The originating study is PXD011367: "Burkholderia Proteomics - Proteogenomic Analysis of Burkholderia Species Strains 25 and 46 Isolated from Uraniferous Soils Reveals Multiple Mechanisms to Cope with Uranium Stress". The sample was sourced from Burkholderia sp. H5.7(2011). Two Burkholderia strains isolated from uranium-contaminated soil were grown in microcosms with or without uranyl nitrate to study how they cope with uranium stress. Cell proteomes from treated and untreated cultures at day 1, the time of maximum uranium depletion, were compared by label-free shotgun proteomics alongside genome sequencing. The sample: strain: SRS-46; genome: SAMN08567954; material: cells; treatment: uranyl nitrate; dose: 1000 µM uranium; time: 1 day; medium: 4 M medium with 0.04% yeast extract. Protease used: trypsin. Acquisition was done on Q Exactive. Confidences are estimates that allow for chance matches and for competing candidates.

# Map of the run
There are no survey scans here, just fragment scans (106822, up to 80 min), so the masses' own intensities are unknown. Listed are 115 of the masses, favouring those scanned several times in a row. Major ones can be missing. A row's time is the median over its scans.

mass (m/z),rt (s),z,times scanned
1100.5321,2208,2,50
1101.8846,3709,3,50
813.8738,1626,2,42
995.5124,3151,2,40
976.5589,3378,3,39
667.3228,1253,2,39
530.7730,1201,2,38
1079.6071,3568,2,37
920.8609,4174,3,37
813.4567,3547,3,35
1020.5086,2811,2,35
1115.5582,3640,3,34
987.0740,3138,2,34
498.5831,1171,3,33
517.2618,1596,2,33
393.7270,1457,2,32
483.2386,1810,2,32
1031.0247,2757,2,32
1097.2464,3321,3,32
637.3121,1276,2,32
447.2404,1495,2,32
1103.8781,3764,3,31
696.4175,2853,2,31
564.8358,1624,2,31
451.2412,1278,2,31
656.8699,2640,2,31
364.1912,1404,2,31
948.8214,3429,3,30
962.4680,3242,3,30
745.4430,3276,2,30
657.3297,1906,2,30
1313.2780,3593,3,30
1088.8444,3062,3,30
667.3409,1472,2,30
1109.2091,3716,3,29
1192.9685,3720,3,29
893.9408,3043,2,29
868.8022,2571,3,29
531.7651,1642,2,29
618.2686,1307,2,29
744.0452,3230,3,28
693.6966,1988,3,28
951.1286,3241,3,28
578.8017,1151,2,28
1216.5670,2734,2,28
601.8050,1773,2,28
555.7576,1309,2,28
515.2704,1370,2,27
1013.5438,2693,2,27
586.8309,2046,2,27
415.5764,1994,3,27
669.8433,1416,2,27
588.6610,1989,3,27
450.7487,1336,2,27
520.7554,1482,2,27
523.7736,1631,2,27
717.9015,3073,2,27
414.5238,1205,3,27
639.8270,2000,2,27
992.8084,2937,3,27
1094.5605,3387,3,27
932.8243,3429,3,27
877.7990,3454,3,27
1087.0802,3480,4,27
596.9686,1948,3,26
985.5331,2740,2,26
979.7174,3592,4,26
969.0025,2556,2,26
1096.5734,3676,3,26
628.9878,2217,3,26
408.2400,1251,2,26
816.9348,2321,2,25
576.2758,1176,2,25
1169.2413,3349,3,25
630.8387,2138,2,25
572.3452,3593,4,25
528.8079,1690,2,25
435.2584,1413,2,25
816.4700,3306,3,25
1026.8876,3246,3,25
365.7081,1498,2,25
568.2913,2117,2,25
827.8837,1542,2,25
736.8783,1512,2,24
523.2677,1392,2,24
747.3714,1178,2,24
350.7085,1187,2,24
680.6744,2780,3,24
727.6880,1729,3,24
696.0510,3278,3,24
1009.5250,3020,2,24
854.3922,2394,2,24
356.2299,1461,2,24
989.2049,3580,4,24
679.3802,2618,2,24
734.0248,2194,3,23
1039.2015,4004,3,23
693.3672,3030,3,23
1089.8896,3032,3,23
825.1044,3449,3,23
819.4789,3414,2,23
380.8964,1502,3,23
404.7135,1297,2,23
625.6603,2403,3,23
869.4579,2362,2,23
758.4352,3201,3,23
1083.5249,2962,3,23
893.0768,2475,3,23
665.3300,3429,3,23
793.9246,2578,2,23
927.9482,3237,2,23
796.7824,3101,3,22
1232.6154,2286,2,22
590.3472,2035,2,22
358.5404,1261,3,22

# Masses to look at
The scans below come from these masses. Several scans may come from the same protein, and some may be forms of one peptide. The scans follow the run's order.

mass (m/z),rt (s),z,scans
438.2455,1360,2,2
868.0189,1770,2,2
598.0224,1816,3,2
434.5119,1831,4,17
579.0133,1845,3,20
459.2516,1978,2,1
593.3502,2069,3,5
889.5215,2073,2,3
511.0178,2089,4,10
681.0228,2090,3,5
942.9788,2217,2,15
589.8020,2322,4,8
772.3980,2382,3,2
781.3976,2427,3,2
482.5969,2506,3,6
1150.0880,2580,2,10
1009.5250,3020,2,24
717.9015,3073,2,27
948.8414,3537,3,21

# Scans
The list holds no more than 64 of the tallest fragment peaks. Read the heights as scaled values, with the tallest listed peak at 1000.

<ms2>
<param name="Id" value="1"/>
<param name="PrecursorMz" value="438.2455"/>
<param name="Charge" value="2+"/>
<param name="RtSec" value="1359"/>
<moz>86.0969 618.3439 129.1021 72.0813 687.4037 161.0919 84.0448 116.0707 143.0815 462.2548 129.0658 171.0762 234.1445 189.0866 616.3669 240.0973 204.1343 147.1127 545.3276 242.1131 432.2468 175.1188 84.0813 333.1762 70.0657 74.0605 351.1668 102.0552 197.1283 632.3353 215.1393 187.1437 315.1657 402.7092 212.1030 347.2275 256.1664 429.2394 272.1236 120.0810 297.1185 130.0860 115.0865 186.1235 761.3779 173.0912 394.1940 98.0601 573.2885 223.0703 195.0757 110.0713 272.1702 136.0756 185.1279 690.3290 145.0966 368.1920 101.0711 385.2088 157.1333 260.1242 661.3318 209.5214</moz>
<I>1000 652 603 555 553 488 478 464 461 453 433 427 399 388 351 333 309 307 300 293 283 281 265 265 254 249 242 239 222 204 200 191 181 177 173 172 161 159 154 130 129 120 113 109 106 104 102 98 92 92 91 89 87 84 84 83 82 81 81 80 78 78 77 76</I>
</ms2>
Peaks accounted for: y1 +K (147.11) | y2 +G (204.13) | y3 +E (333.18) | y4 +V (432.25) | y5 +L (545.33) | y6 +A (616.37) | y7 +A (687.40) | b2 +ST (189.09) | b3 +A (260.12) | y1-H2O (129.10) | y1-NH3 (130.09) | y2-H2O (186.12) | y3-H2O (315.17) | b2-H2O (171.08) | b3-H2O (242.11) | a2 (161.09) | precursor-H2O^2+ (429.24) | int AAL (256.17) | Imm-V (72.08) | Imm-T (74.06) | Imm-E-H2O (84.04) | Imm-K-NH3 (84.08) | Imm-L/I (86.10) | Imm-E (102.06)
Candidate: STAALVEGK 0.99
Protein: ATP synthase subunit beta (atpD, P42468, Burkholderia cepacia)

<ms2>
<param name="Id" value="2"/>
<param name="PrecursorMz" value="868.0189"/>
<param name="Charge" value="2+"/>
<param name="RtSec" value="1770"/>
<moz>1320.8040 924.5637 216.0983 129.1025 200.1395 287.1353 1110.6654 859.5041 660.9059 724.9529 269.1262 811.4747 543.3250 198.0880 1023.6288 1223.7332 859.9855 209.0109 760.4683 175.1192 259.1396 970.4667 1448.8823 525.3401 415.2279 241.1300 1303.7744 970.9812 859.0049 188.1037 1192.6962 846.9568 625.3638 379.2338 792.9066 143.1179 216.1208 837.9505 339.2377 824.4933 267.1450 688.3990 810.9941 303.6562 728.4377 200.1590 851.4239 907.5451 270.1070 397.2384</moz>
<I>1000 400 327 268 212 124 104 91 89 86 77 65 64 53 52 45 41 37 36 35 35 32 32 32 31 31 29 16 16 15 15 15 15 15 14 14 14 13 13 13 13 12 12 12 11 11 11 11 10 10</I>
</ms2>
Peaks accounted for: y1 +R (175.12) | y5 (543.33) | y7 +GK (728.44) | y9 +PV (924.56) | y10 +V (1023.63) | y11 +S (1110.67) | y12 +I (1223.73) | y13 +P (1320.80) | y13^2+ (660.91) | y14 +K (1448.88) | y14^2+ (724.95) | y15^2+ +A (760.47) | y16^2+ +T (810.99) | b2 +NT (216.10) | b3 +A (287.14) | b4 +K (415.23) | b6 +PI (625.36) | b8 +SV (811.47) | b12 (1192.70) | y9-NH3 (907.55) | y13-NH3 (1303.77) | b2-H2O (198.09) | b3-H2O (269.13) | b3-NH3 (270.11) | b8-H2O^2+ (397.24) | a2 (188.10) | a3 (259.14) | precursor-H2O^2+ (859.00) | precursor-NH3^2+ (859.50) | int AK (200.14) | int KPI (339.24)
Candidate: NTAKPISVPVGKPTLGR 0.99
Protein: a variant or close relative of ATP synthase subunit beta (atpD, P42468, Burkholderia cepacia)

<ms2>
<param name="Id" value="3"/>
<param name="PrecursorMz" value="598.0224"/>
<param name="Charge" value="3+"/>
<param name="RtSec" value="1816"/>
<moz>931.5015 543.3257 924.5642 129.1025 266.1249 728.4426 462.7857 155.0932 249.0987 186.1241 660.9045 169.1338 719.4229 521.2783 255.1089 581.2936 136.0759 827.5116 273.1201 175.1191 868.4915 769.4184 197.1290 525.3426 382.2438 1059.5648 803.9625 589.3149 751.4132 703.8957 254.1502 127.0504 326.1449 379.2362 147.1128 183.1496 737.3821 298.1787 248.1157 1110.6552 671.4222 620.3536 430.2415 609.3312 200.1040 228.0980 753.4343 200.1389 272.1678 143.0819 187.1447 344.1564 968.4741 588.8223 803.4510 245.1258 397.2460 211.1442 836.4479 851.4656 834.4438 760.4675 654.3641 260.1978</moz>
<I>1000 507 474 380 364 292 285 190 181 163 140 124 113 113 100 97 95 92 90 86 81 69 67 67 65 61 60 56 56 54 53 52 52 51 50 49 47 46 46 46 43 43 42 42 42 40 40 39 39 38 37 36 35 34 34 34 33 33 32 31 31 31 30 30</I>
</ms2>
Relative to scan 2, the neutral mass is about 57.02 Da heavier. Shared peaks include that scan's y1, y5, y7, y9, y11, y13^2+ and y15^2+. Shifted by that mass: scan 2's b2 to 273.12, b3 to 344.16, b8 to 868.49.
Peaks accounted for: y1 +R (175.12) | y5 (543.33) | y5^2+ (272.17) | y6 +K (671.42) | y7 +G (728.44) | y8 +V (827.51) | y9 +P (924.56) | y9^2+ (462.79) | y11 +SV (1110.66) | y13^2+ +PI (660.90) | y15^2+ +AK (760.47) | b2 +[+57.0215]-NT (273.12) | b3 +A (344.16) | b7 (769.42) | b8 +V (868.49) | b2-H2O (255.11) | b3-H2O (326.14) | b7-H2O (751.41) | b8-NH3 (851.47) | a2 (245.13) | int PVG (254.15) | int PIS (298.18) | int PVGK (382.24) | int PISV (397.25)
Candidate: [+57.0215]-NTAKPISVPVGKPTLGR 0.60
Protein: a variant or close relative of ATP synthase subunit beta (atpD, P42468, Burkholderia cepacia), if the peptide is right

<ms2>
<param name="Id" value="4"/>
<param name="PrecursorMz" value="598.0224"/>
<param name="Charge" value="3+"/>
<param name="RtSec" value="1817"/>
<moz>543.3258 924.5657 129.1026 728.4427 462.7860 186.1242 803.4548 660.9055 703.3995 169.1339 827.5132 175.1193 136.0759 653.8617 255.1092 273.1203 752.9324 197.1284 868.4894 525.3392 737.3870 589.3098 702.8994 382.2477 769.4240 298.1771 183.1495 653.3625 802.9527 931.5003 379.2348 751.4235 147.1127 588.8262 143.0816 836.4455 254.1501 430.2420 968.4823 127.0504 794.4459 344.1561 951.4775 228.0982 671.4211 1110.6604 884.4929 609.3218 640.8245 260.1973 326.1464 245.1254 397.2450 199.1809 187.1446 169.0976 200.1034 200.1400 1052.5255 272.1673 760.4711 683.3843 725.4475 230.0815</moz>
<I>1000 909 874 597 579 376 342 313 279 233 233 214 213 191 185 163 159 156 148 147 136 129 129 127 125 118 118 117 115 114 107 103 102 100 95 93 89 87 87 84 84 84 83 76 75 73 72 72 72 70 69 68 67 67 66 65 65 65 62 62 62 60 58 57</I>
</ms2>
Against scan 2, the neutral mass is about 57.02 Da heavier. Recurring here: scan 2's y1, y5, y7, y9, y11, y13^2+ and y15^2+. Shifted by that mass: scan 2's b2 to 273.12, b3 to 344.16, b8 to 868.49.
Peaks accounted for: y1 +R (175.12) | y5 (543.33) | y5^2+ (272.17) | y6 +K (671.42) | y7 +G (728.44) | y8 +V (827.51) | y9 +P (924.57) | y9^2+ (462.79) | y11 +SV (1110.66) | y13^2+ +PI (660.91) | y15^2+ +AK (760.47) | b2 +[+57.0215]-NT (273.12) | b3 +A (344.16) | b7 (769.42) | b8 +V (868.49) | b2-H2O (255.11) | b3-H2O (326.15) | a2 (245.13) | int VP-CO (169.13) | int GK (186.12) | int VP (197.13) | int AK (200.14) | int PVG (254.15) | int PIS (298.18) | int PVGK (382.25) | int PISV (397.25)
Candidate: [+57.0215]-NTAKPISVPVGKPTLGR 0.65
Protein: a variant or close relative of ATP synthase subunit beta (atpD, P42468, Burkholderia cepacia), if the peptide is right

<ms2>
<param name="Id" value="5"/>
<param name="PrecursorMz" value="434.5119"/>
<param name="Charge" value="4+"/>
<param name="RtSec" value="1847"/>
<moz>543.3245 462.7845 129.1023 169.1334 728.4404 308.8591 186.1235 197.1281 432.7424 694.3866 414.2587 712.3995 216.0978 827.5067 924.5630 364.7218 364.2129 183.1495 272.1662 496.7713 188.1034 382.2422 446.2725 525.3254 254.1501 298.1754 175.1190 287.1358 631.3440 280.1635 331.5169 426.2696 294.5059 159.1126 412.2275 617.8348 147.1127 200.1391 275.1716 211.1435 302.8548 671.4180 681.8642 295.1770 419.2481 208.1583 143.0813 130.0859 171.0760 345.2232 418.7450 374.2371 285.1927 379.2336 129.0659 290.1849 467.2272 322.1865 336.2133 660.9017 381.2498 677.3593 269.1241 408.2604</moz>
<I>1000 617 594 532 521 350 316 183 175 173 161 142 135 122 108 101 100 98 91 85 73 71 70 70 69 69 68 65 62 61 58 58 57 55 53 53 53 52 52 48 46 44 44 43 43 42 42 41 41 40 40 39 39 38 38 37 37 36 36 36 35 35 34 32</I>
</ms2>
Same neutral mass as scan 2, in a different charge state. Recurring here: scan 2's b2, b3, y1, y5, y7, y9 and y13^2+.
Peaks accounted for: y1 +R (175.12) | y3 +LG (345.22) | y4 +T (446.27) | y5 +P (543.32) | y5^2+ (272.17) | y6 +K (671.42) | y6^2+ (336.21) | y7 +G (728.44) | y7^2+ (364.72) | y8 +V (827.51) | y8^2+ (414.26) | y9 +P (924.56) | y9^2+ (462.78) | y9^3+ (308.86) | y13^2+ (660.90) | b2 +NT (216.10) | b3 +A (287.14) | b7 (712.40) | b3-H2O (269.12) | b7-H2O (694.39) | a2 (188.10) | int VP-CO (169.13) | int PI-CO (183.15) | int GK (186.12) | int VP (197.13) | int AK (200.14) | int PI (211.14) | int PVG (254.15) | int PIS-H2O (280.16) | int VGK (285.19) | int PIS (298.18) | int PVGK (382.24) | int KPIS (426.27)
Candidate: NTAKPISVPVGKPTLGR 0.99
Protein: a variant or close relative of ATP synthase subunit beta (atpD, P42468, Burkholderia cepacia)

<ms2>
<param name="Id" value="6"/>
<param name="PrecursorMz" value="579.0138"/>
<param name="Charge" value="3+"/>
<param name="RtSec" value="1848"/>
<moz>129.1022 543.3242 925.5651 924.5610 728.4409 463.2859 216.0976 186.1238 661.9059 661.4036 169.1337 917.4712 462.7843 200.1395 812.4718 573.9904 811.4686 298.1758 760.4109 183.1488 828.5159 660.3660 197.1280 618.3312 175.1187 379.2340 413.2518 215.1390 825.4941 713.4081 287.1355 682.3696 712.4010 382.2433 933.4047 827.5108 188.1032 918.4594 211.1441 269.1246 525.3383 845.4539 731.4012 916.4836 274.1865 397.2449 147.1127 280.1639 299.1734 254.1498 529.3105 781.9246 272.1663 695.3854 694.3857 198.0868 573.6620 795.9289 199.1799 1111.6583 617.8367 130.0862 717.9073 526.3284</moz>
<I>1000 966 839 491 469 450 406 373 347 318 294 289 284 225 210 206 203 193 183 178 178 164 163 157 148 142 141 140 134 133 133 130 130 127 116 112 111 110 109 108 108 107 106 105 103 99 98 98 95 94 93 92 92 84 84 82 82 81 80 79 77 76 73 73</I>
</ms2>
The same neutral mass as scan 5, at another charge and at about the same time. Recurring here: scan 5's b7, y1, y5, y5^2+, y7, y8, y9 and y9^2+.
Peaks accounted for: y1 +R (175.12) | y5 (543.32) | y5^2+ (272.17) | y7 +GK (728.44) | y8 +V (827.51) | y9 +P (924.56) | y9^2+ (462.78) | b2 +NT (216.10) | b3 +A (287.14) | b7 (712.40) | b8 +V (811.47) | b2-H2O (198.09) | b3-H2O (269.12) | b7-H2O (694.39) | a2 (188.10) | int PVG (254.15) | int PIS-H2O (280.16) | int PIS (298.18) | int PVGK (382.24) | int PISV (397.24) | b8 iso1 (812.47)
Candidate: NTAKPISVPVGKPTLGR 0.99
Protein: a variant or close relative of ATP synthase subunit beta (atpD, P42468, Burkholderia cepacia)

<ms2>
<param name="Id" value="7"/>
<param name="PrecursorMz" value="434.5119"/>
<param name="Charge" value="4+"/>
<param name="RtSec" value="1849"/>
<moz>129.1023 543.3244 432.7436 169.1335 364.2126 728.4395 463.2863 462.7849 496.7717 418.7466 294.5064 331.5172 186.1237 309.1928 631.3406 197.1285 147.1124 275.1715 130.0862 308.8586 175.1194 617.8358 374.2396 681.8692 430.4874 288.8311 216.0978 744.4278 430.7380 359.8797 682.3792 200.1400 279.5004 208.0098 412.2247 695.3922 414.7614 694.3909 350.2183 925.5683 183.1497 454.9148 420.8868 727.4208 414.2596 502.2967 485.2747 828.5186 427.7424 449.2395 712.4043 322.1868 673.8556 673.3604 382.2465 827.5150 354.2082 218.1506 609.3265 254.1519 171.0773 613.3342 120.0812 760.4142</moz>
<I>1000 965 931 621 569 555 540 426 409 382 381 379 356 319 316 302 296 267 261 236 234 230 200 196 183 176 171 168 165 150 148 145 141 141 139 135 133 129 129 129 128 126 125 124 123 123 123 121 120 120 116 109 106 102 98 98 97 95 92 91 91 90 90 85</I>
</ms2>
Same precursor as scan 5 and at about the same time. The peaks in common include scan 5's b7, y1, y5, y7, y8, y8^2+, y9^2+ and y9^3+.
Peaks accounted for: y1 +R (175.12) | y5 (543.32) | y7 +GK (728.44) | y8 +V (827.52) | y8^2+ (414.26) | y9^2+ +P (462.78) | y9^3+ (308.86) | b2 +NT (216.10) | b7 (712.40) | b7-H2O (694.39)
Candidate: NTAKPISVPVGKPTLGR 0.90
Protein: a variant or close relative of ATP synthase subunit beta (atpD, P42468, Burkholderia cepacia)
Further peaks fit a co-eluting peptide: RRLTAEHQIEQVGAK, charge 4, m/z 434.75; its peaks: y1 (147.11) | y2 (218.15) | y3 (275.17) | y4 (374.24) | y5 (502.30) | y6 (631.34) | b6 (727.42) | y7 (744.43)

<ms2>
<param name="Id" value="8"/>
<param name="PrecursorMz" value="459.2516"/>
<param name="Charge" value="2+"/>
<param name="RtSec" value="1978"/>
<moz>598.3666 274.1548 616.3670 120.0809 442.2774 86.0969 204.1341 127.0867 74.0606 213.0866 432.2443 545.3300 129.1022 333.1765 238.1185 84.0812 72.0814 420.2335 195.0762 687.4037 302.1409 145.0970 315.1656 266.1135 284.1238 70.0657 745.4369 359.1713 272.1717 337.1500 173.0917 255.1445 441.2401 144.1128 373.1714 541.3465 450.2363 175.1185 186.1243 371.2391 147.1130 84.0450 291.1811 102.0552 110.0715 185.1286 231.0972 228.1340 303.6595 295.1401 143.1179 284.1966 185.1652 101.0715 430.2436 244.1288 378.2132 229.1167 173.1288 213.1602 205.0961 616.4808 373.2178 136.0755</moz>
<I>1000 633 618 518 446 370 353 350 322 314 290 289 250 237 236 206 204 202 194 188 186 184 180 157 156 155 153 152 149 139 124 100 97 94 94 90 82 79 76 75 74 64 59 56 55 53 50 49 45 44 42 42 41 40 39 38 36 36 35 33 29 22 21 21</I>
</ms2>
Against scan 1, the neutral mass is about 42.01 Da heavier. The peaks in common include scan 1's y1, y2, y3, y4, y5, y6 and y7. Shifted by that mass: that scan's b2 to 231.10.
Peaks accounted for: y1 +K (147.11) | y2 +G (204.13) | y3 +E (333.18) | y4 +V (432.24) | y5 +L (545.33) | y6 +A (616.37) | y7 +A (687.40) | b2 +[+42.0106]-ST (231.10) | b4 +AA (373.17) | y1-H2O (129.10) | y2-H2O (186.12) | y3-H2O (315.17) | b2-H2O (213.09) | b3-H2O (284.12) | a1 (102.06) | int TA-CO (145.10) | int TA (173.09) | int AL (185.13) | int LV-CO (185.17) | int LV (213.16) | int VE (229.12) | int TAA (244.13) | int ALV (284.20) | Imm-V (72.08) | Imm-T (74.06) | Imm-E-H2O (84.05) | Imm-K-NH3 (84.08) | Imm-L/I (86.10)
Candidate: [+42.0106]-STAALVEGK 0.99
Protein: ATP synthase subunit beta (atpD, P42468, Burkholderia cepacia)

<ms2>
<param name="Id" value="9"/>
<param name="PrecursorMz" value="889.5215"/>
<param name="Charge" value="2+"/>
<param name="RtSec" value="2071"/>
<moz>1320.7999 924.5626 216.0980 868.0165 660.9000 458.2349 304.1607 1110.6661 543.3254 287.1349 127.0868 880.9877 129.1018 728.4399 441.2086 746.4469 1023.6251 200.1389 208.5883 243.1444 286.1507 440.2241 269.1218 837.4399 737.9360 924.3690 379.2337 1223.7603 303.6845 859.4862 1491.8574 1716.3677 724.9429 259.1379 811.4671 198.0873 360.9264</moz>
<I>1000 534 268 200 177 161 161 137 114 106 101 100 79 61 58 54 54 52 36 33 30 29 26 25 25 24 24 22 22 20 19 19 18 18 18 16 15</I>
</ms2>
Peaks accounted for: y5 (543.33) | y7 +GK (728.44) | y9 +PV (924.56) | y10 +V (1023.63) | y11 +S (1110.67) | y12 +I (1223.76) | y13 +P (1320.80) | y13^2+ (660.90) | y14^2+ +K (724.94) | b2 +NT (216.10) | b4 +NK (458.23) | b2-H2O (198.09) | b4-H2O (440.22) | b4-NH3 (441.21) | b8-NH3 (837.44) | int NK (243.14)
Candidate: NTNKPISVPVGKPTLGR 0.99
Protein: a variant or close relative of ATP synthase subunit beta (atpD, P42468, Burkholderia cepacia)

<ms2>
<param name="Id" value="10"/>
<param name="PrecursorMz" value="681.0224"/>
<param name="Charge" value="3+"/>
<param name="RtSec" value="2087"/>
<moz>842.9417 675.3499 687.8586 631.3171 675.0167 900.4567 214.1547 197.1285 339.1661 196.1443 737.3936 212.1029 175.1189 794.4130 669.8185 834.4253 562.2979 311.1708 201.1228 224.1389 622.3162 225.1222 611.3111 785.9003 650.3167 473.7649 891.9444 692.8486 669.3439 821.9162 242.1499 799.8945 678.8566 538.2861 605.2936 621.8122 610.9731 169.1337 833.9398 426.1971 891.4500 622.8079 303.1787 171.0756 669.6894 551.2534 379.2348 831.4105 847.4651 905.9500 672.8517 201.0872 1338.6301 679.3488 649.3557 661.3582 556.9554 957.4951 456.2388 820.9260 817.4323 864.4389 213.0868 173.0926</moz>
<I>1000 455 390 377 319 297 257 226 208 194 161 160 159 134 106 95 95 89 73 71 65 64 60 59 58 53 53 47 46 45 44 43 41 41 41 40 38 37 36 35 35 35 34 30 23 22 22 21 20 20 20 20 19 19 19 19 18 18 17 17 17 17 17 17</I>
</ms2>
Peaks accounted for: y1 +R (175.12) | y7^2+ (473.76) | y8^2+ +E (538.29) | y10^2+ +GE (631.32) | y11^2+ +I (687.86) | y12^2+ +V (737.39) | y13^2+ +N (794.41) | y14^2+ +P (842.94) | y14^3+ (562.30) | y15^2+ +D (900.46) | b2 +QI (242.15) | y10-H2O^2+ (622.32) | y10-NH3^2+ (622.81) | y11-H2O^2+ (678.86) | y11-NH3^2+ (679.35) | y13-NH3^2+ (785.90) | y14-H2O^2+ (833.94) | y14-NH3^2+ (834.43) | y15-H2O^2+ (891.45) | y15-NH3^2+ (891.94) | b2-H2O (224.14) | b2-NH3 (225.12) | b3-H2O (339.17) | b6-NH3 (650.32) | a2 (214.15) | precursor-H2O^3+ (675.02) | precursor-NH3^3+ (675.35) | int PN (212.10) | int DP (213.09) | int PNV (311.17) | int DPNV (426.20)
Candidate: QIDPNVIGEEHYTITRR 0.99
Protein: a variant or close relative of ATP synthase subunit beta (atpD, P42468, Burkholderia cepacia)

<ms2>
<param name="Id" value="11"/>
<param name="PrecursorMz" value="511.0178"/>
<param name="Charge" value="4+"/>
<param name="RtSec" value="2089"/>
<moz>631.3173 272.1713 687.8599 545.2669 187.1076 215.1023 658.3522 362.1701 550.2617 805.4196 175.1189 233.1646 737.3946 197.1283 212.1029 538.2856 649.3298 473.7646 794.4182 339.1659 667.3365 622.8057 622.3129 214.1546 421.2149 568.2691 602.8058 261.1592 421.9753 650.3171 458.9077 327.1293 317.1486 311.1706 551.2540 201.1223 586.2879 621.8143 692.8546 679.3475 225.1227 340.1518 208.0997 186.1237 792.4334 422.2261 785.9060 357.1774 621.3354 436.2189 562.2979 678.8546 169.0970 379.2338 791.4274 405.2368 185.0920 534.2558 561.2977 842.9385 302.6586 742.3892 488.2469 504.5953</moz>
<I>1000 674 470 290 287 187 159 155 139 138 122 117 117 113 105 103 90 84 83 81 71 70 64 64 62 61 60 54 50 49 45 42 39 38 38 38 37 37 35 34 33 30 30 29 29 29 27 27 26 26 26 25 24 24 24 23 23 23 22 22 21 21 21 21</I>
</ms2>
The same neutral mass as scan 10, in a different charge state and at about the same time. The peaks in common include that scan's y7^2+, y8^2+, y10^2+, y11^2+, y12^2+, y13^2+, y14^2+ and y14^3+.
Peaks accounted for: y1 +R (175.12) | y6^2+ (405.24) | y7^2+ +H (473.76) | y8^2+ +E (538.29) | y9^2+ +E (602.81) | y10^2+ +G (631.32) | y10^3+ (421.21) | y11^2+ +I (687.86) | y11^3+ (458.91) | y12^2+ +V (737.39) | y13^2+ +N (794.42) | y14^2+ +P (842.94) | y14^3+ (562.30) | y14^4+ (421.98) | b3 +QID (357.18) | b5 +PN (568.27) | b6 +V (667.34) | y6-NH3 (792.43) | y10-H2O^2+ (622.31) | y10-NH3^2+ (622.81) | y11-H2O^2+ (678.85) | y11-NH3^2+ (679.35) | y13-NH3^2+ (785.91) | b2-NH3 (225.12) | b3-H2O (339.17) | b3-NH3 (340.15) | b4-H2O (436.22) | b5-H2O (550.26) | b6-H2O (649.33) | b6-NH3 (650.32) | a2 (214.15) | int PN (212.10) | int PNV (311.17) | int DPN (327.13) | y14^4+ iso1 (422.23)
Candidate: QIDPNVIGEEHYTITRR 0.99
Protein: a variant or close relative of ATP synthase subunit beta (atpD, P42468, Burkholderia cepacia)

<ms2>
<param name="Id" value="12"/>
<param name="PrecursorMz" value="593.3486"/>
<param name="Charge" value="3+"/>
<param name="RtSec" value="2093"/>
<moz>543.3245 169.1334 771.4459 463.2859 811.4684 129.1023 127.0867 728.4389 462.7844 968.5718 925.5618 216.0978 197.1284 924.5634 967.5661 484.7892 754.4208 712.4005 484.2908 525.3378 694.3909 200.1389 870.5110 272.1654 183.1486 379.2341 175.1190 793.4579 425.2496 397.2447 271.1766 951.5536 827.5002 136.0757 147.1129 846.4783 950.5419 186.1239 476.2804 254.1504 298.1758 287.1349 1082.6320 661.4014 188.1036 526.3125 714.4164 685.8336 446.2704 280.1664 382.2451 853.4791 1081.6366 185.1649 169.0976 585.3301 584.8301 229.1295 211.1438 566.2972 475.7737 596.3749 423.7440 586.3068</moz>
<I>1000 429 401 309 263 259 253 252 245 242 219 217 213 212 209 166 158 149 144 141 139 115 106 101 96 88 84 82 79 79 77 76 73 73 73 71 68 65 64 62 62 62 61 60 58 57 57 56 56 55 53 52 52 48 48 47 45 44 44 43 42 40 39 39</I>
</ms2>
Same neutral mass as scan 9, at another charge and at about the same time. Shared peaks include scan 9's b2, y5, y7 and y9.
Peaks accounted for: y1 +R (175.12) | y4 +TLG (446.27) | y5 +P (543.32) | y5^2+ (272.17) | y7 +GK (728.44) | y9 +PV (924.56) | y9^2+ (462.78) | b2 +NT (216.10) | b16-H2O^2+ (793.46) | a2 (188.10) | int PVG (254.15) | int PIS-H2O (280.17) | int PIS (298.18) | int PVGK (382.25) | int PISV (397.24) | y9 iso1 (925.56)
Candidate: NTNKPISVPVGKPTLGR 0.90
Protein: a variant or close relative of ATP synthase subunit beta (atpD, P42468, Burkholderia cepacia)

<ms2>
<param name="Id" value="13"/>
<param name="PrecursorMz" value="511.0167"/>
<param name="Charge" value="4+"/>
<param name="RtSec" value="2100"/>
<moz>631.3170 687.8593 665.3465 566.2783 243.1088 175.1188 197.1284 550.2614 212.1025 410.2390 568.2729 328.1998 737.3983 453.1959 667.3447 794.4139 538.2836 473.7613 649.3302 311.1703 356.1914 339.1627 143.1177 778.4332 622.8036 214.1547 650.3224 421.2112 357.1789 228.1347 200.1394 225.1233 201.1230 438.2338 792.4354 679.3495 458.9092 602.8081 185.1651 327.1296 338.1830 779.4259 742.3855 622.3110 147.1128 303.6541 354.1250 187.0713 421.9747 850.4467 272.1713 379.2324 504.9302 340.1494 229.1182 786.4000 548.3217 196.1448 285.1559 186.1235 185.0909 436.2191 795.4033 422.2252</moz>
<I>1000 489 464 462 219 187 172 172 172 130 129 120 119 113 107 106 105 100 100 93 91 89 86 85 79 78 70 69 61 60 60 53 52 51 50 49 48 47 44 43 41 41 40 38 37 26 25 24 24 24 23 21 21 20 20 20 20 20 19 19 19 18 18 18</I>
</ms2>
Same precursor as scan 11 and at about the same time. The peaks in common include scan 11's y9^2+, y10^2+, y10^3+, y11^2+, y11^3+, y12^2+, y13^2+ and y14^4+.
Peaks accounted for: y1 +R (175.12) | y7^2+ (473.76) | y8^2+ +E (538.28) | y9^2+ +E (602.81) | y10^2+ +G (631.32) | y10^3+ (421.21) | y11^2+ +I (687.86) | y11^3+ (458.91) | y12^2+ +V (737.40) | y13^2+ +N (794.41) | y14^4+ +P (421.97) | b3 +QID (357.18) | b5 +PN (568.27) | b6 +V (667.34) | y6-NH3 (792.44) | y10-H2O^2+ (622.31) | y10-NH3^2+ (622.80) | y11-NH3^2+ (679.35) | b2-NH3 (225.12) | b3-H2O (339.16) | b3-NH3 (340.15) | b4-H2O (436.22) | b5-H2O (550.26) | b6-H2O (649.33) | b6-NH3 (650.32) | a2 (214.15) | int GE (187.07) | int ID-CO (201.12) | int PN (212.10) | int ID (229.12) | int PNV (311.17) | int DPN (327.13) | y14^4+ iso1 (422.23)
Candidate: QIDPNVIGEEHYTITRR 0.99
Protein: a variant or close relative of ATP synthase subunit beta (atpD, P42468, Burkholderia cepacia)

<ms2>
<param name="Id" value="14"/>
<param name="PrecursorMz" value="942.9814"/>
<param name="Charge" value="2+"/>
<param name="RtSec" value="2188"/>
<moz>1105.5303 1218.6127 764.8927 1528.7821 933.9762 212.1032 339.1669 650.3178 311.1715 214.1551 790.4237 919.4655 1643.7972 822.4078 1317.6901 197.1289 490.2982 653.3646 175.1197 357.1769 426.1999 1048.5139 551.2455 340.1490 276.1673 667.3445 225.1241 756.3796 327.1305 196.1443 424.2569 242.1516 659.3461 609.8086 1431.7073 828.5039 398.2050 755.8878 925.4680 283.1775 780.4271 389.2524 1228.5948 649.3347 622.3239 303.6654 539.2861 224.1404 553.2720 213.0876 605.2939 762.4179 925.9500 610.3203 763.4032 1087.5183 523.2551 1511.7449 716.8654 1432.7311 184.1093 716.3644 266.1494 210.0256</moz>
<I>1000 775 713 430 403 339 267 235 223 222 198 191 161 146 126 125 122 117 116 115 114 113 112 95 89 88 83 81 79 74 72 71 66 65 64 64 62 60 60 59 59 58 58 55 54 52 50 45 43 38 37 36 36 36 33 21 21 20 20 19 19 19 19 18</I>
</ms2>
Against scan 13, the neutral mass is about 156.09 Da lighter. Shared peaks include that scan's b3, b6 and y1. Shifted by that mass, divided by the ion's charge: scan 13's y10^2+ to 553.27 (y9^2+ here), y11^2+ to 609.81 (y10^2+ here), y12^2+ to 659.35 (y11^2+ here), y13^2+ to 716.36 (y12^2+ here).
Peaks accounted for: y1 +R (175.12) | y2 +T (276.17) | y3 +I (389.25) | y4 +T (490.30) | y5 +Y (653.36) | y6 +H (790.42) | y7 +E (919.47) | y8 +E (1048.51) | y9 +G (1105.53) | y9^2+ (553.27) | y10 +I (1218.61) | y10^2+ (609.81) | y11 +V (1317.69) | y11^2+ (659.35) | y12^2+ +N (716.36) | y13 +P (1528.78) | y13^2+ (764.89) | y14 +D (1643.80) | y14^2+ (822.41) | b2 +QI (242.15) | b3 +D (357.18) | b6 +PNV (667.34) | b7 +I (780.43) | y9-H2O (1087.52) | y13-NH3 (1511.74) | y13-H2O^2+ (755.89) | y13-NH3^2+ (756.38) | b2-H2O (224.14) | b2-NH3 (225.12) | b3-H2O (339.17) | b3-NH3 (340.15) | b5-NH3 (551.25) | b6-H2O (649.33) | b6-NH3 (650.32) | b7-H2O (762.42) | b7-NH3 (763.40) | a2 (214.16) | precursor-H2O^2+ (933.98) | int PN-CO (184.11) | int PN (212.10) | int DP (213.09) | int PNV (311.17) | int DPN (327.13) | int PNVI (424.26) | int DPNV (426.20) | int PNVIGE (610.32) | y12^2+ iso1 (716.87)
Candidate: QIDPNVIGEEHYTITR 0.99
Protein: a variant or close relative of ATP synthase subunit beta (atpD, P42468, Burkholderia cepacia)

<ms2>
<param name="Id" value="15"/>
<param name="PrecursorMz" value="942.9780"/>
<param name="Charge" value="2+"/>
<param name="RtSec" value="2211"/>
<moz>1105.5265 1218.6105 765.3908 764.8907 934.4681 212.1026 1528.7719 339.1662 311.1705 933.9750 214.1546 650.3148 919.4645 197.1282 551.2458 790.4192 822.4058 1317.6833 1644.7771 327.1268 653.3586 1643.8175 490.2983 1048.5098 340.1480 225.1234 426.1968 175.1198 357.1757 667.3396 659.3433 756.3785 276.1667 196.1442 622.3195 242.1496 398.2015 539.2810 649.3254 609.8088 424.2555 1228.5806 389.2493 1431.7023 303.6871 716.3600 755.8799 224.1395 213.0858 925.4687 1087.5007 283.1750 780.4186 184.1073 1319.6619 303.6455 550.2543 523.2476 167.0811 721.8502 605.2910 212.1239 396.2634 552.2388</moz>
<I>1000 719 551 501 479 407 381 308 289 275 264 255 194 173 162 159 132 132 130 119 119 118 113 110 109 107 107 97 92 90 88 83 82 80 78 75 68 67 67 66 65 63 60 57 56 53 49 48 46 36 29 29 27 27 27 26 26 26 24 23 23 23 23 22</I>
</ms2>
Same precursor as scan 14 and at about the same time. Recurring here: scan 14's y10^2+, y11, y11^2+, y12^2+, y13, y13^2+, y14 and y14^2+.
Peaks accounted for: y1 +R (175.12) | y2 +T (276.17) | y3 +I (389.25) | y4 +T (490.30) | y5 +Y (653.36) | y6 +H (790.42) | y7 +E (919.46) | y8 +E (1048.51) | y9 +G (1105.53) | y10 +I (1218.61) | y10^2+ (609.81) | y11 +V (1317.68) | y11^2+ (659.34) | y12^2+ +N (716.36) | y13 +P (1528.77) | y13^2+ (764.89) | y14 +D (1643.82) | y14^2+ (822.41) | b2 +QI (242.15) | b3 +D (357.18) | b6 +PNV (667.34) | b7 +I (780.42) | y13-H2O^2+ (755.88) | y13-NH3^2+ (756.38) | b2-H2O (224.14) | b2-NH3 (225.12) | b3-H2O (339.17) | b3-NH3 (340.15) | b5-H2O (550.25) | b5-NH3 (551.25) | b6-H2O (649.33) | b6-NH3 (650.31) | a2 (214.15) | precursor-H2O^2+ (933.98) | precursor-NH3^2+ (934.47) | int PN-CO (184.11) | int PN (212.10) | int DP (213.09) | int PNV (311.17) | int DPN (327.13) | int PNVI (424.26) | int DPNV (426.20) | y13^2+ iso1 (765.39)
Candidate: QIDPNVIGEEHYTITR 0.99
Protein: a variant or close relative of ATP synthase subunit beta (atpD, P42468, Burkholderia cepacia)

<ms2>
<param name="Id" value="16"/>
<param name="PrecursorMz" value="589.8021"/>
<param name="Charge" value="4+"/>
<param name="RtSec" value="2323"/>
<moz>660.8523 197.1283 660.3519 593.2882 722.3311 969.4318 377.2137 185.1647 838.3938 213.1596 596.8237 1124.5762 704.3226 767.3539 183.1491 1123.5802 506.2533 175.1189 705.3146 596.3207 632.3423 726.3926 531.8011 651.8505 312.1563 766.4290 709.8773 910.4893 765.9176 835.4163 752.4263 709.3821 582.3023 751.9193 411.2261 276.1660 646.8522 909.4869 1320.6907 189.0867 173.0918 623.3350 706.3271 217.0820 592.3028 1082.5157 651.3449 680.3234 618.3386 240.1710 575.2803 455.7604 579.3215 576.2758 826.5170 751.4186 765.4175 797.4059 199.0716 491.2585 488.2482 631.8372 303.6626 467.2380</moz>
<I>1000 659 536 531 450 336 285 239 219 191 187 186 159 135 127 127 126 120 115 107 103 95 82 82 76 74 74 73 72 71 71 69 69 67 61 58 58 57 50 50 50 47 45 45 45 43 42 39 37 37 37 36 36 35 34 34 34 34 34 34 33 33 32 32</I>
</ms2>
Peaks accounted for: y1 +R (175.12) | y2 +T (276.17) | y3 +T (377.21) | y4 +E (506.25) | y5 +S (593.29) | y6 +E (722.33) | y7 +I (835.42) | y4-H2O (488.25) | y5-H2O (575.28) | y6-H2O (704.32)
Candidate: [+57.0215]-IMDVLGRPIDEAGPIESETTR 0.10; alternatively IMD[+57.0215]VLGRPIDEAGPIESETTR 0.10; alternatively IMDVLGRPID[+57.0215]EAGPIESETTR 0.05; alternatively IMDVLGRPIDE[+57.0215]AGPIESETTR 0.05
Positional isomers that this scan does not fully resolve.
Protein: a variant or close relative of ATP synthase subunit beta (atpD, P42468, Burkholderia cepacia), if the peptide is right

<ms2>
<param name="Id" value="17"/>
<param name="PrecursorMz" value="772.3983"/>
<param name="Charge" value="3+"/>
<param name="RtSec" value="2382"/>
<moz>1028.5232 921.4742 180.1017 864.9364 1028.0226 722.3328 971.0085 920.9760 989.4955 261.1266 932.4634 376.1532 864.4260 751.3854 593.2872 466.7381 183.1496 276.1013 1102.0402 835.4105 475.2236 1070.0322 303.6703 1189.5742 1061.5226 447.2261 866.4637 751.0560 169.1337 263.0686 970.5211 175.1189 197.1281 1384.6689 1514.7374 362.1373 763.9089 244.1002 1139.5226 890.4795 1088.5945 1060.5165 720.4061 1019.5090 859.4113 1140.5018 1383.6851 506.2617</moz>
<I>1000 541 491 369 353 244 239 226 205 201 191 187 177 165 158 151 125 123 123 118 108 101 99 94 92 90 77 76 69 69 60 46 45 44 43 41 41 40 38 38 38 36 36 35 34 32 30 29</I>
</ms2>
Peaks accounted for: y1 +R (175.12) | y4 +ETT (506.26) | y5 +S (593.29) | y6 +E (722.33) | y7 +I (835.41) | y8 +P (932.46) | y8^2+ (466.74) | y9 +G (989.50) | y10 +A (1060.52) | y11 +E (1189.57) | y14 +PID (1514.74) | y16^2+ +GR (864.43) | y17^2+ +L (920.98) | y18^2+ +V (970.52) | y19^2+ +D (1028.02) | b2 +IM[+15.9949] (261.13) | b3 +D (376.15) | b4 +V (475.22) | b13 (1383.69) | y19-NH3^2+ (1019.51) | b2-CH4SO (197.13) | a4 (447.23) | precursor-CH4SO^3+ (751.06) | int M[+15.9949]DV (362.14) | precursor-CH4SO^3+ iso1 (751.39)
Candidate: IM[+15.9949]DVLGRPIDEAGPIESETTR 0.90
Protein: a variant or close relative of ATP synthase subunit beta (atpD, P42468, Burkholderia cepacia)

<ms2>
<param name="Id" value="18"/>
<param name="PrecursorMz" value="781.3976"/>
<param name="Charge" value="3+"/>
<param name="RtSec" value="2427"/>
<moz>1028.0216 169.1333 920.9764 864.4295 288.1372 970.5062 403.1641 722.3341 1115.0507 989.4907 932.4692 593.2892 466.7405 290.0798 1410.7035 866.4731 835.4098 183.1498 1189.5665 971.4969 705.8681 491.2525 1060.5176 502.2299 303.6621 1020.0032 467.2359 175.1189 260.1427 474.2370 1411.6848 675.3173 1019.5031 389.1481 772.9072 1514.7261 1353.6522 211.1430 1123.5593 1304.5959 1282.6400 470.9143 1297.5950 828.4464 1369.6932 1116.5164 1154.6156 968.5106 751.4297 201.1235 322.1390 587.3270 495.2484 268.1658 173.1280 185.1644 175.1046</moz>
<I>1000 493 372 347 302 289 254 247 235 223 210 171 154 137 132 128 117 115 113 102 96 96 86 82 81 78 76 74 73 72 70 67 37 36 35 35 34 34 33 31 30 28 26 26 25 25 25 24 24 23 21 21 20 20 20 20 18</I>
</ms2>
Compared with scan 17, the neutral mass is about 27.00 Da heavier. The peaks in common include scan 17's y9, y10, y11, y14, y16^2+, y17^2+, y18^2+ and y19^2+. Moved by the same mass: that scan's b4 to 502.23, b13 to 1410.70.
Peaks accounted for: y1 +R (175.12) | y5 (593.29) | y6 +E (722.33) | y7 +I (835.41) | y8 +P (932.47) | y8^2+ (466.74) | y9 +G (989.49) | y9^2+ (495.25) | y10 +A (1060.52) | y11 +E (1189.57) | y12 +D (1304.60) | y14 +PI (1514.73) | y16^2+ +GR (864.43) | y17^2+ +L (920.98) | y18^2+ +V (970.51) | y19^2+ +D (1028.02) | b2 +[+43.0058]-IM (288.14) | b3 +D (403.16) | b4 +V (502.23) | b7 +LGR (828.45) | b11 (1282.64) | b13 +AG (1410.70) | y19-NH3^2+ (1019.50) | a2 (260.14) | a4 (474.24) | int PI-CO (183.15) | int PI (211.14) | int GPI (268.17) | y19-NH3^2+ iso1 (1020.00)
Candidate: [+43.0058]-IMDVLGRPIDEAGPIESETTR 0.65
Protein: a variant or close relative of ATP synthase subunit beta (atpD, P42468, Burkholderia cepacia), if the peptide is right

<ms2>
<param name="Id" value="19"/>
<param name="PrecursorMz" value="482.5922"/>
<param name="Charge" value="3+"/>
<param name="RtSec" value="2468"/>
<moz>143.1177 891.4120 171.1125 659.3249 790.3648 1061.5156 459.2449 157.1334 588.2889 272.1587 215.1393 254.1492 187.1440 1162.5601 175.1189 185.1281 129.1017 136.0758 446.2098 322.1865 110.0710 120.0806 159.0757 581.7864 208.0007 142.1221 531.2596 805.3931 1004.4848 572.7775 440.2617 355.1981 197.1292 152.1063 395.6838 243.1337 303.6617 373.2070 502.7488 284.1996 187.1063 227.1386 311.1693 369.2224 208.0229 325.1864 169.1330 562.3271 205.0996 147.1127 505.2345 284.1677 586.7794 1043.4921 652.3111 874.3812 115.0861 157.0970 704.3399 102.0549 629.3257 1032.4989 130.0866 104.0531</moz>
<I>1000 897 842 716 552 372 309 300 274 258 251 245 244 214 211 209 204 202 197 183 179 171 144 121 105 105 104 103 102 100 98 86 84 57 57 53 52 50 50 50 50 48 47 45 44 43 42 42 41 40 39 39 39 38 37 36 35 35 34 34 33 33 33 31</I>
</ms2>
Peaks accounted for: y1 +R (175.12) | y2 +F (322.19) | y3 +H (459.24) | y4 +E (588.29) | y5 +A (659.32) | y6 +M (790.36) | y6^2+ (395.68) | y7 +T (891.41) | y7^2+ (446.21) | y8^2+ +L (502.75) | y9 +G (1061.52) | y9^2+ (531.26) | y10 +T (1162.56) | y10^2+ (581.79) | b2 +VA (171.11) | b3 +L (284.20) | y7-NH3 (874.38) | y10-H2O^2+ (572.78) | y11-H2O^2+ (629.33) | a2 (143.12) | int AL-CO (157.13) | int TG (159.08) | int AL (185.13) | int LT-CO (187.14) | int LT-H2O (197.13) | int LT (215.14) | int LTG-H2O (254.15) | int LTG (272.16) | int TGLT (373.21) | Imm-E (102.05) | Imm-M (104.05) | Imm-H (110.07) | Imm-F (120.08)
Candidate: VALTGLTMAEHFR 0.99
Protein: a variant or close relative of ATP synthase subunit beta (atpD, P42468, Burkholderia cepacia)

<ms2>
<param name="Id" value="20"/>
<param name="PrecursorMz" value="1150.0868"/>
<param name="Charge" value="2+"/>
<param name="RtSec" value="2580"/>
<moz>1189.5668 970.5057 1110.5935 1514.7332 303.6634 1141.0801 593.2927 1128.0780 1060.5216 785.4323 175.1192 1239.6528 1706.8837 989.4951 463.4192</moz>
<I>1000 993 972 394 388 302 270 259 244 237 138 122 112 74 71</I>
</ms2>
Against scan 17, this peptide measures about 16.01 Da lighter. Shared peaks include scan 17's y1, y5, y9, y10, y11, y14 and y18^2+.
Peaks accounted for: y1 +R (175.12) | y5 (593.29) | y9 (989.50) | y10 +A (1060.52) | y11 +E (1189.57) | y14 +PID (1514.73) | y18^2+ (970.51) | b7 (785.43) | b10 +PID (1110.59) | b11 +E (1239.65) | b16 (1706.88) | precursor-H2O^2+ (1141.08)
Candidate: IMDVLGRPIDEAGPIESETTR 0.90
Protein: a variant or close relative of ATP synthase subunit beta (atpD, P42468, Burkholderia cepacia)

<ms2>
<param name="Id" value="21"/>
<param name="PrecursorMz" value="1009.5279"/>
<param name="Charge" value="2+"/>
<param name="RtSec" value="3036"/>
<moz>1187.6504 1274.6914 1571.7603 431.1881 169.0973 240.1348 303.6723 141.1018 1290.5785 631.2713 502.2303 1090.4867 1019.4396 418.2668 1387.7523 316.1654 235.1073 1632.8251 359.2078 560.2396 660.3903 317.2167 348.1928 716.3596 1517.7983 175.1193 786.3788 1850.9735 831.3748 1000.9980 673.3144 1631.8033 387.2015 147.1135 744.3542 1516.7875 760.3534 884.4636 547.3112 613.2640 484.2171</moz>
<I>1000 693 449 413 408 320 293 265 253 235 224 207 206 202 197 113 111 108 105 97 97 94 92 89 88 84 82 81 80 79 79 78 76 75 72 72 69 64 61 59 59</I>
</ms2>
Peaks accounted for: y1 +K (147.11) | y3 +GI (317.22) | y4 +T (418.27) | y5 +E (547.31) | y6 +L (660.39) | y11 (1187.65) | y12 +S (1274.69) | y13 +L (1387.75) | y14 +E (1516.79) | b2 +AP (169.10) | b3 +A (240.13) | b4 +F (387.20) | b5 +D (502.23) | b6 +E (631.27) | b7 +L (744.35) | b8 +S (831.37) | b5-H2O (484.22) | b6-H2O (613.26) | a2 (141.10) | a4 (359.21) | a7 (716.36) | precursor-NH3^2+ (1001.00) | int PAF (316.17) | int PAFDEL (673.31) | y14 iso1 (1517.80)
Candidate: APAFDELSPSTELLETGIK 0.99
Protein: ATP synthase subunit beta (atpD, P42468, Burkholderia cepacia)

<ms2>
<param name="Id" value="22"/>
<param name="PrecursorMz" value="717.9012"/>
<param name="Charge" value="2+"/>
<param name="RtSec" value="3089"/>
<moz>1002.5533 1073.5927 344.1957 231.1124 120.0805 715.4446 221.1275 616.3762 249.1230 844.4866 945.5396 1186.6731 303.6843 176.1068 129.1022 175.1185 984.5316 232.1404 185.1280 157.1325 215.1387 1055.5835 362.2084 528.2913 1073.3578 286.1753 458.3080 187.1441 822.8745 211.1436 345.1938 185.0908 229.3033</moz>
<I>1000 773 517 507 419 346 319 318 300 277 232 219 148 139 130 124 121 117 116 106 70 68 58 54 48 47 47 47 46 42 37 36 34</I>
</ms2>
Peaks accounted for: y1 +R (175.12) | y2 +G (232.14) | y4 +LL (458.31) | y6 +SA (616.38) | y7 +V (715.44) | y8 +E (844.49) | y9 +T (945.54) | y10 +G (1002.55) | y11 +A (1073.59) | y12 +L (1186.67) | b2 +FT (249.12) | b3 +L (362.21) | y11-H2O (1055.58) | y11-H2O^2+ (528.29) | b2-H2O (231.11) | b3-H2O (344.20) | a2 (221.13) | int LA-CO (157.13) | int LA (185.13) | int TL-CO (187.14) | int TL (215.14) | int TLA (286.18) | Imm-F (120.08)
Candidate: FTLAGTEVSALLGR 0.99
Protein: ATP synthase subunit beta (atpD, P42468, Burkholderia cepacia)

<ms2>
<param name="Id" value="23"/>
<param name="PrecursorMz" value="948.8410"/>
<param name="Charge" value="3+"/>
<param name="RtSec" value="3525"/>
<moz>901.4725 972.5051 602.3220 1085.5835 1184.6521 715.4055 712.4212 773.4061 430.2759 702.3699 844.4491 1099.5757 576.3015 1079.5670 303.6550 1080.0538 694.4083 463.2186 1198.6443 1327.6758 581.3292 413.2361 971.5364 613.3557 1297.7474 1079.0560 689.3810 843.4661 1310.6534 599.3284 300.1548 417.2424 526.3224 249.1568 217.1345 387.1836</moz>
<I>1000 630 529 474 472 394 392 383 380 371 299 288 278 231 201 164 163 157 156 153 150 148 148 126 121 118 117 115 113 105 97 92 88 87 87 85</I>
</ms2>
Peaks accounted for: y4 (430.28) | y6 +GD (602.32) | y7 +L (715.41) | y8 +Q (843.47) | y9 +Q (971.54) | y10 +Q (1099.58) | y11 +V (1198.64) | y12 +E (1327.68) | b4 (463.22) | b5 +L (576.30) | b6 +I (689.38) | y8-H2O^2+ (413.24) | y12-NH3 (1310.65) | a2 (249.16) | int DAL (300.15) | int GSEL (387.18)
Candidate: IYDALILDGSELTLEVQQQLGDGVVR 0.90
Protein: ATP synthase subunit beta (atpD, P42468, Burkholderia cepacia)
Further peaks fit a co-eluting peptide: VSLADLIVLAGAAGVEQAAK, charge 2, m/z 948.55; its peaks: y4 (417.24) | y7 (702.37) | b7 (712.42) | y8 (773.41) | y9 (844.45) | y10 (901.47) | y11 (972.51) | y12 (1085.58) | y13 (1184.65) | y14 (1297.75)

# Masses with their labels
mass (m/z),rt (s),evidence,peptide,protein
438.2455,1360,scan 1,STAALVEGK,atpD
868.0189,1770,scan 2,NTAKPISVPVGKPTLGR,a variant or close relative of atpD
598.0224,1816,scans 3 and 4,[+57.0215]-NTAKPISVPVGKPTLGR (uncertain),"a variant or close relative of atpD, if the peptide is right"
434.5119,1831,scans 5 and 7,NTAKPISVPVGKPTLGR,a variant or close relative of atpD
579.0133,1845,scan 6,NTAKPISVPVGKPTLGR,a variant or close relative of atpD
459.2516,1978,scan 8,[+42.0106]-STAALVEGK,atpD
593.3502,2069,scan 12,NTNKPISVPVGKPTLGR,a variant or close relative of atpD
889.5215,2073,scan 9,NTNKPISVPVGKPTLGR,a variant or close relative of atpD
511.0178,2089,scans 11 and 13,QIDPNVIGEEHYTITRR,a variant or close relative of atpD
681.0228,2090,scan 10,QIDPNVIGEEHYTITRR,a variant or close relative of atpD
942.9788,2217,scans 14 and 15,QIDPNVIGEEHYTITR,a variant or close relative of atpD
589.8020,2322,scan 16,[+57.0215]-IMDVLGRPIDEAGPIESETTR (only a guess),"a variant or close relative of atpD, if the peptide is right"
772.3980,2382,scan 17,IM[+15.9949]DVLGRPIDEAGPIESETTR,a variant or close relative of atpD
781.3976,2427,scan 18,[+43.0058]-IMDVLGRPIDEAGPIESETTR (uncertain),"a variant or close relative of atpD, if the peptide is right"
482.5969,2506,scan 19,VALTGLTMAEHFR,a variant or close relative of atpD
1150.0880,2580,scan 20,IMDVLGRPIDEAGPIESETTR,a variant or close relative of atpD
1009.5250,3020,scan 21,APAFDELSPSTELLETGIK,atpD
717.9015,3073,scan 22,FTLAGTEVSALLGR,atpD
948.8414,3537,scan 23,IYDALILDGSELTLEVQQQLGDGVVR,atpD

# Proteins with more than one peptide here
- Scans 1, 2, 5, 6, 7, 8, 9, 10, 11, 12, 13, 14, 15, 17, 19, 20, 21, 22 and 23: 10 peptides of ATP synthase subunit beta (atpD, P42468, Burkholderia cepacia) or of its close relatives. Scans 3, 4, 16 and 18 may belong here too.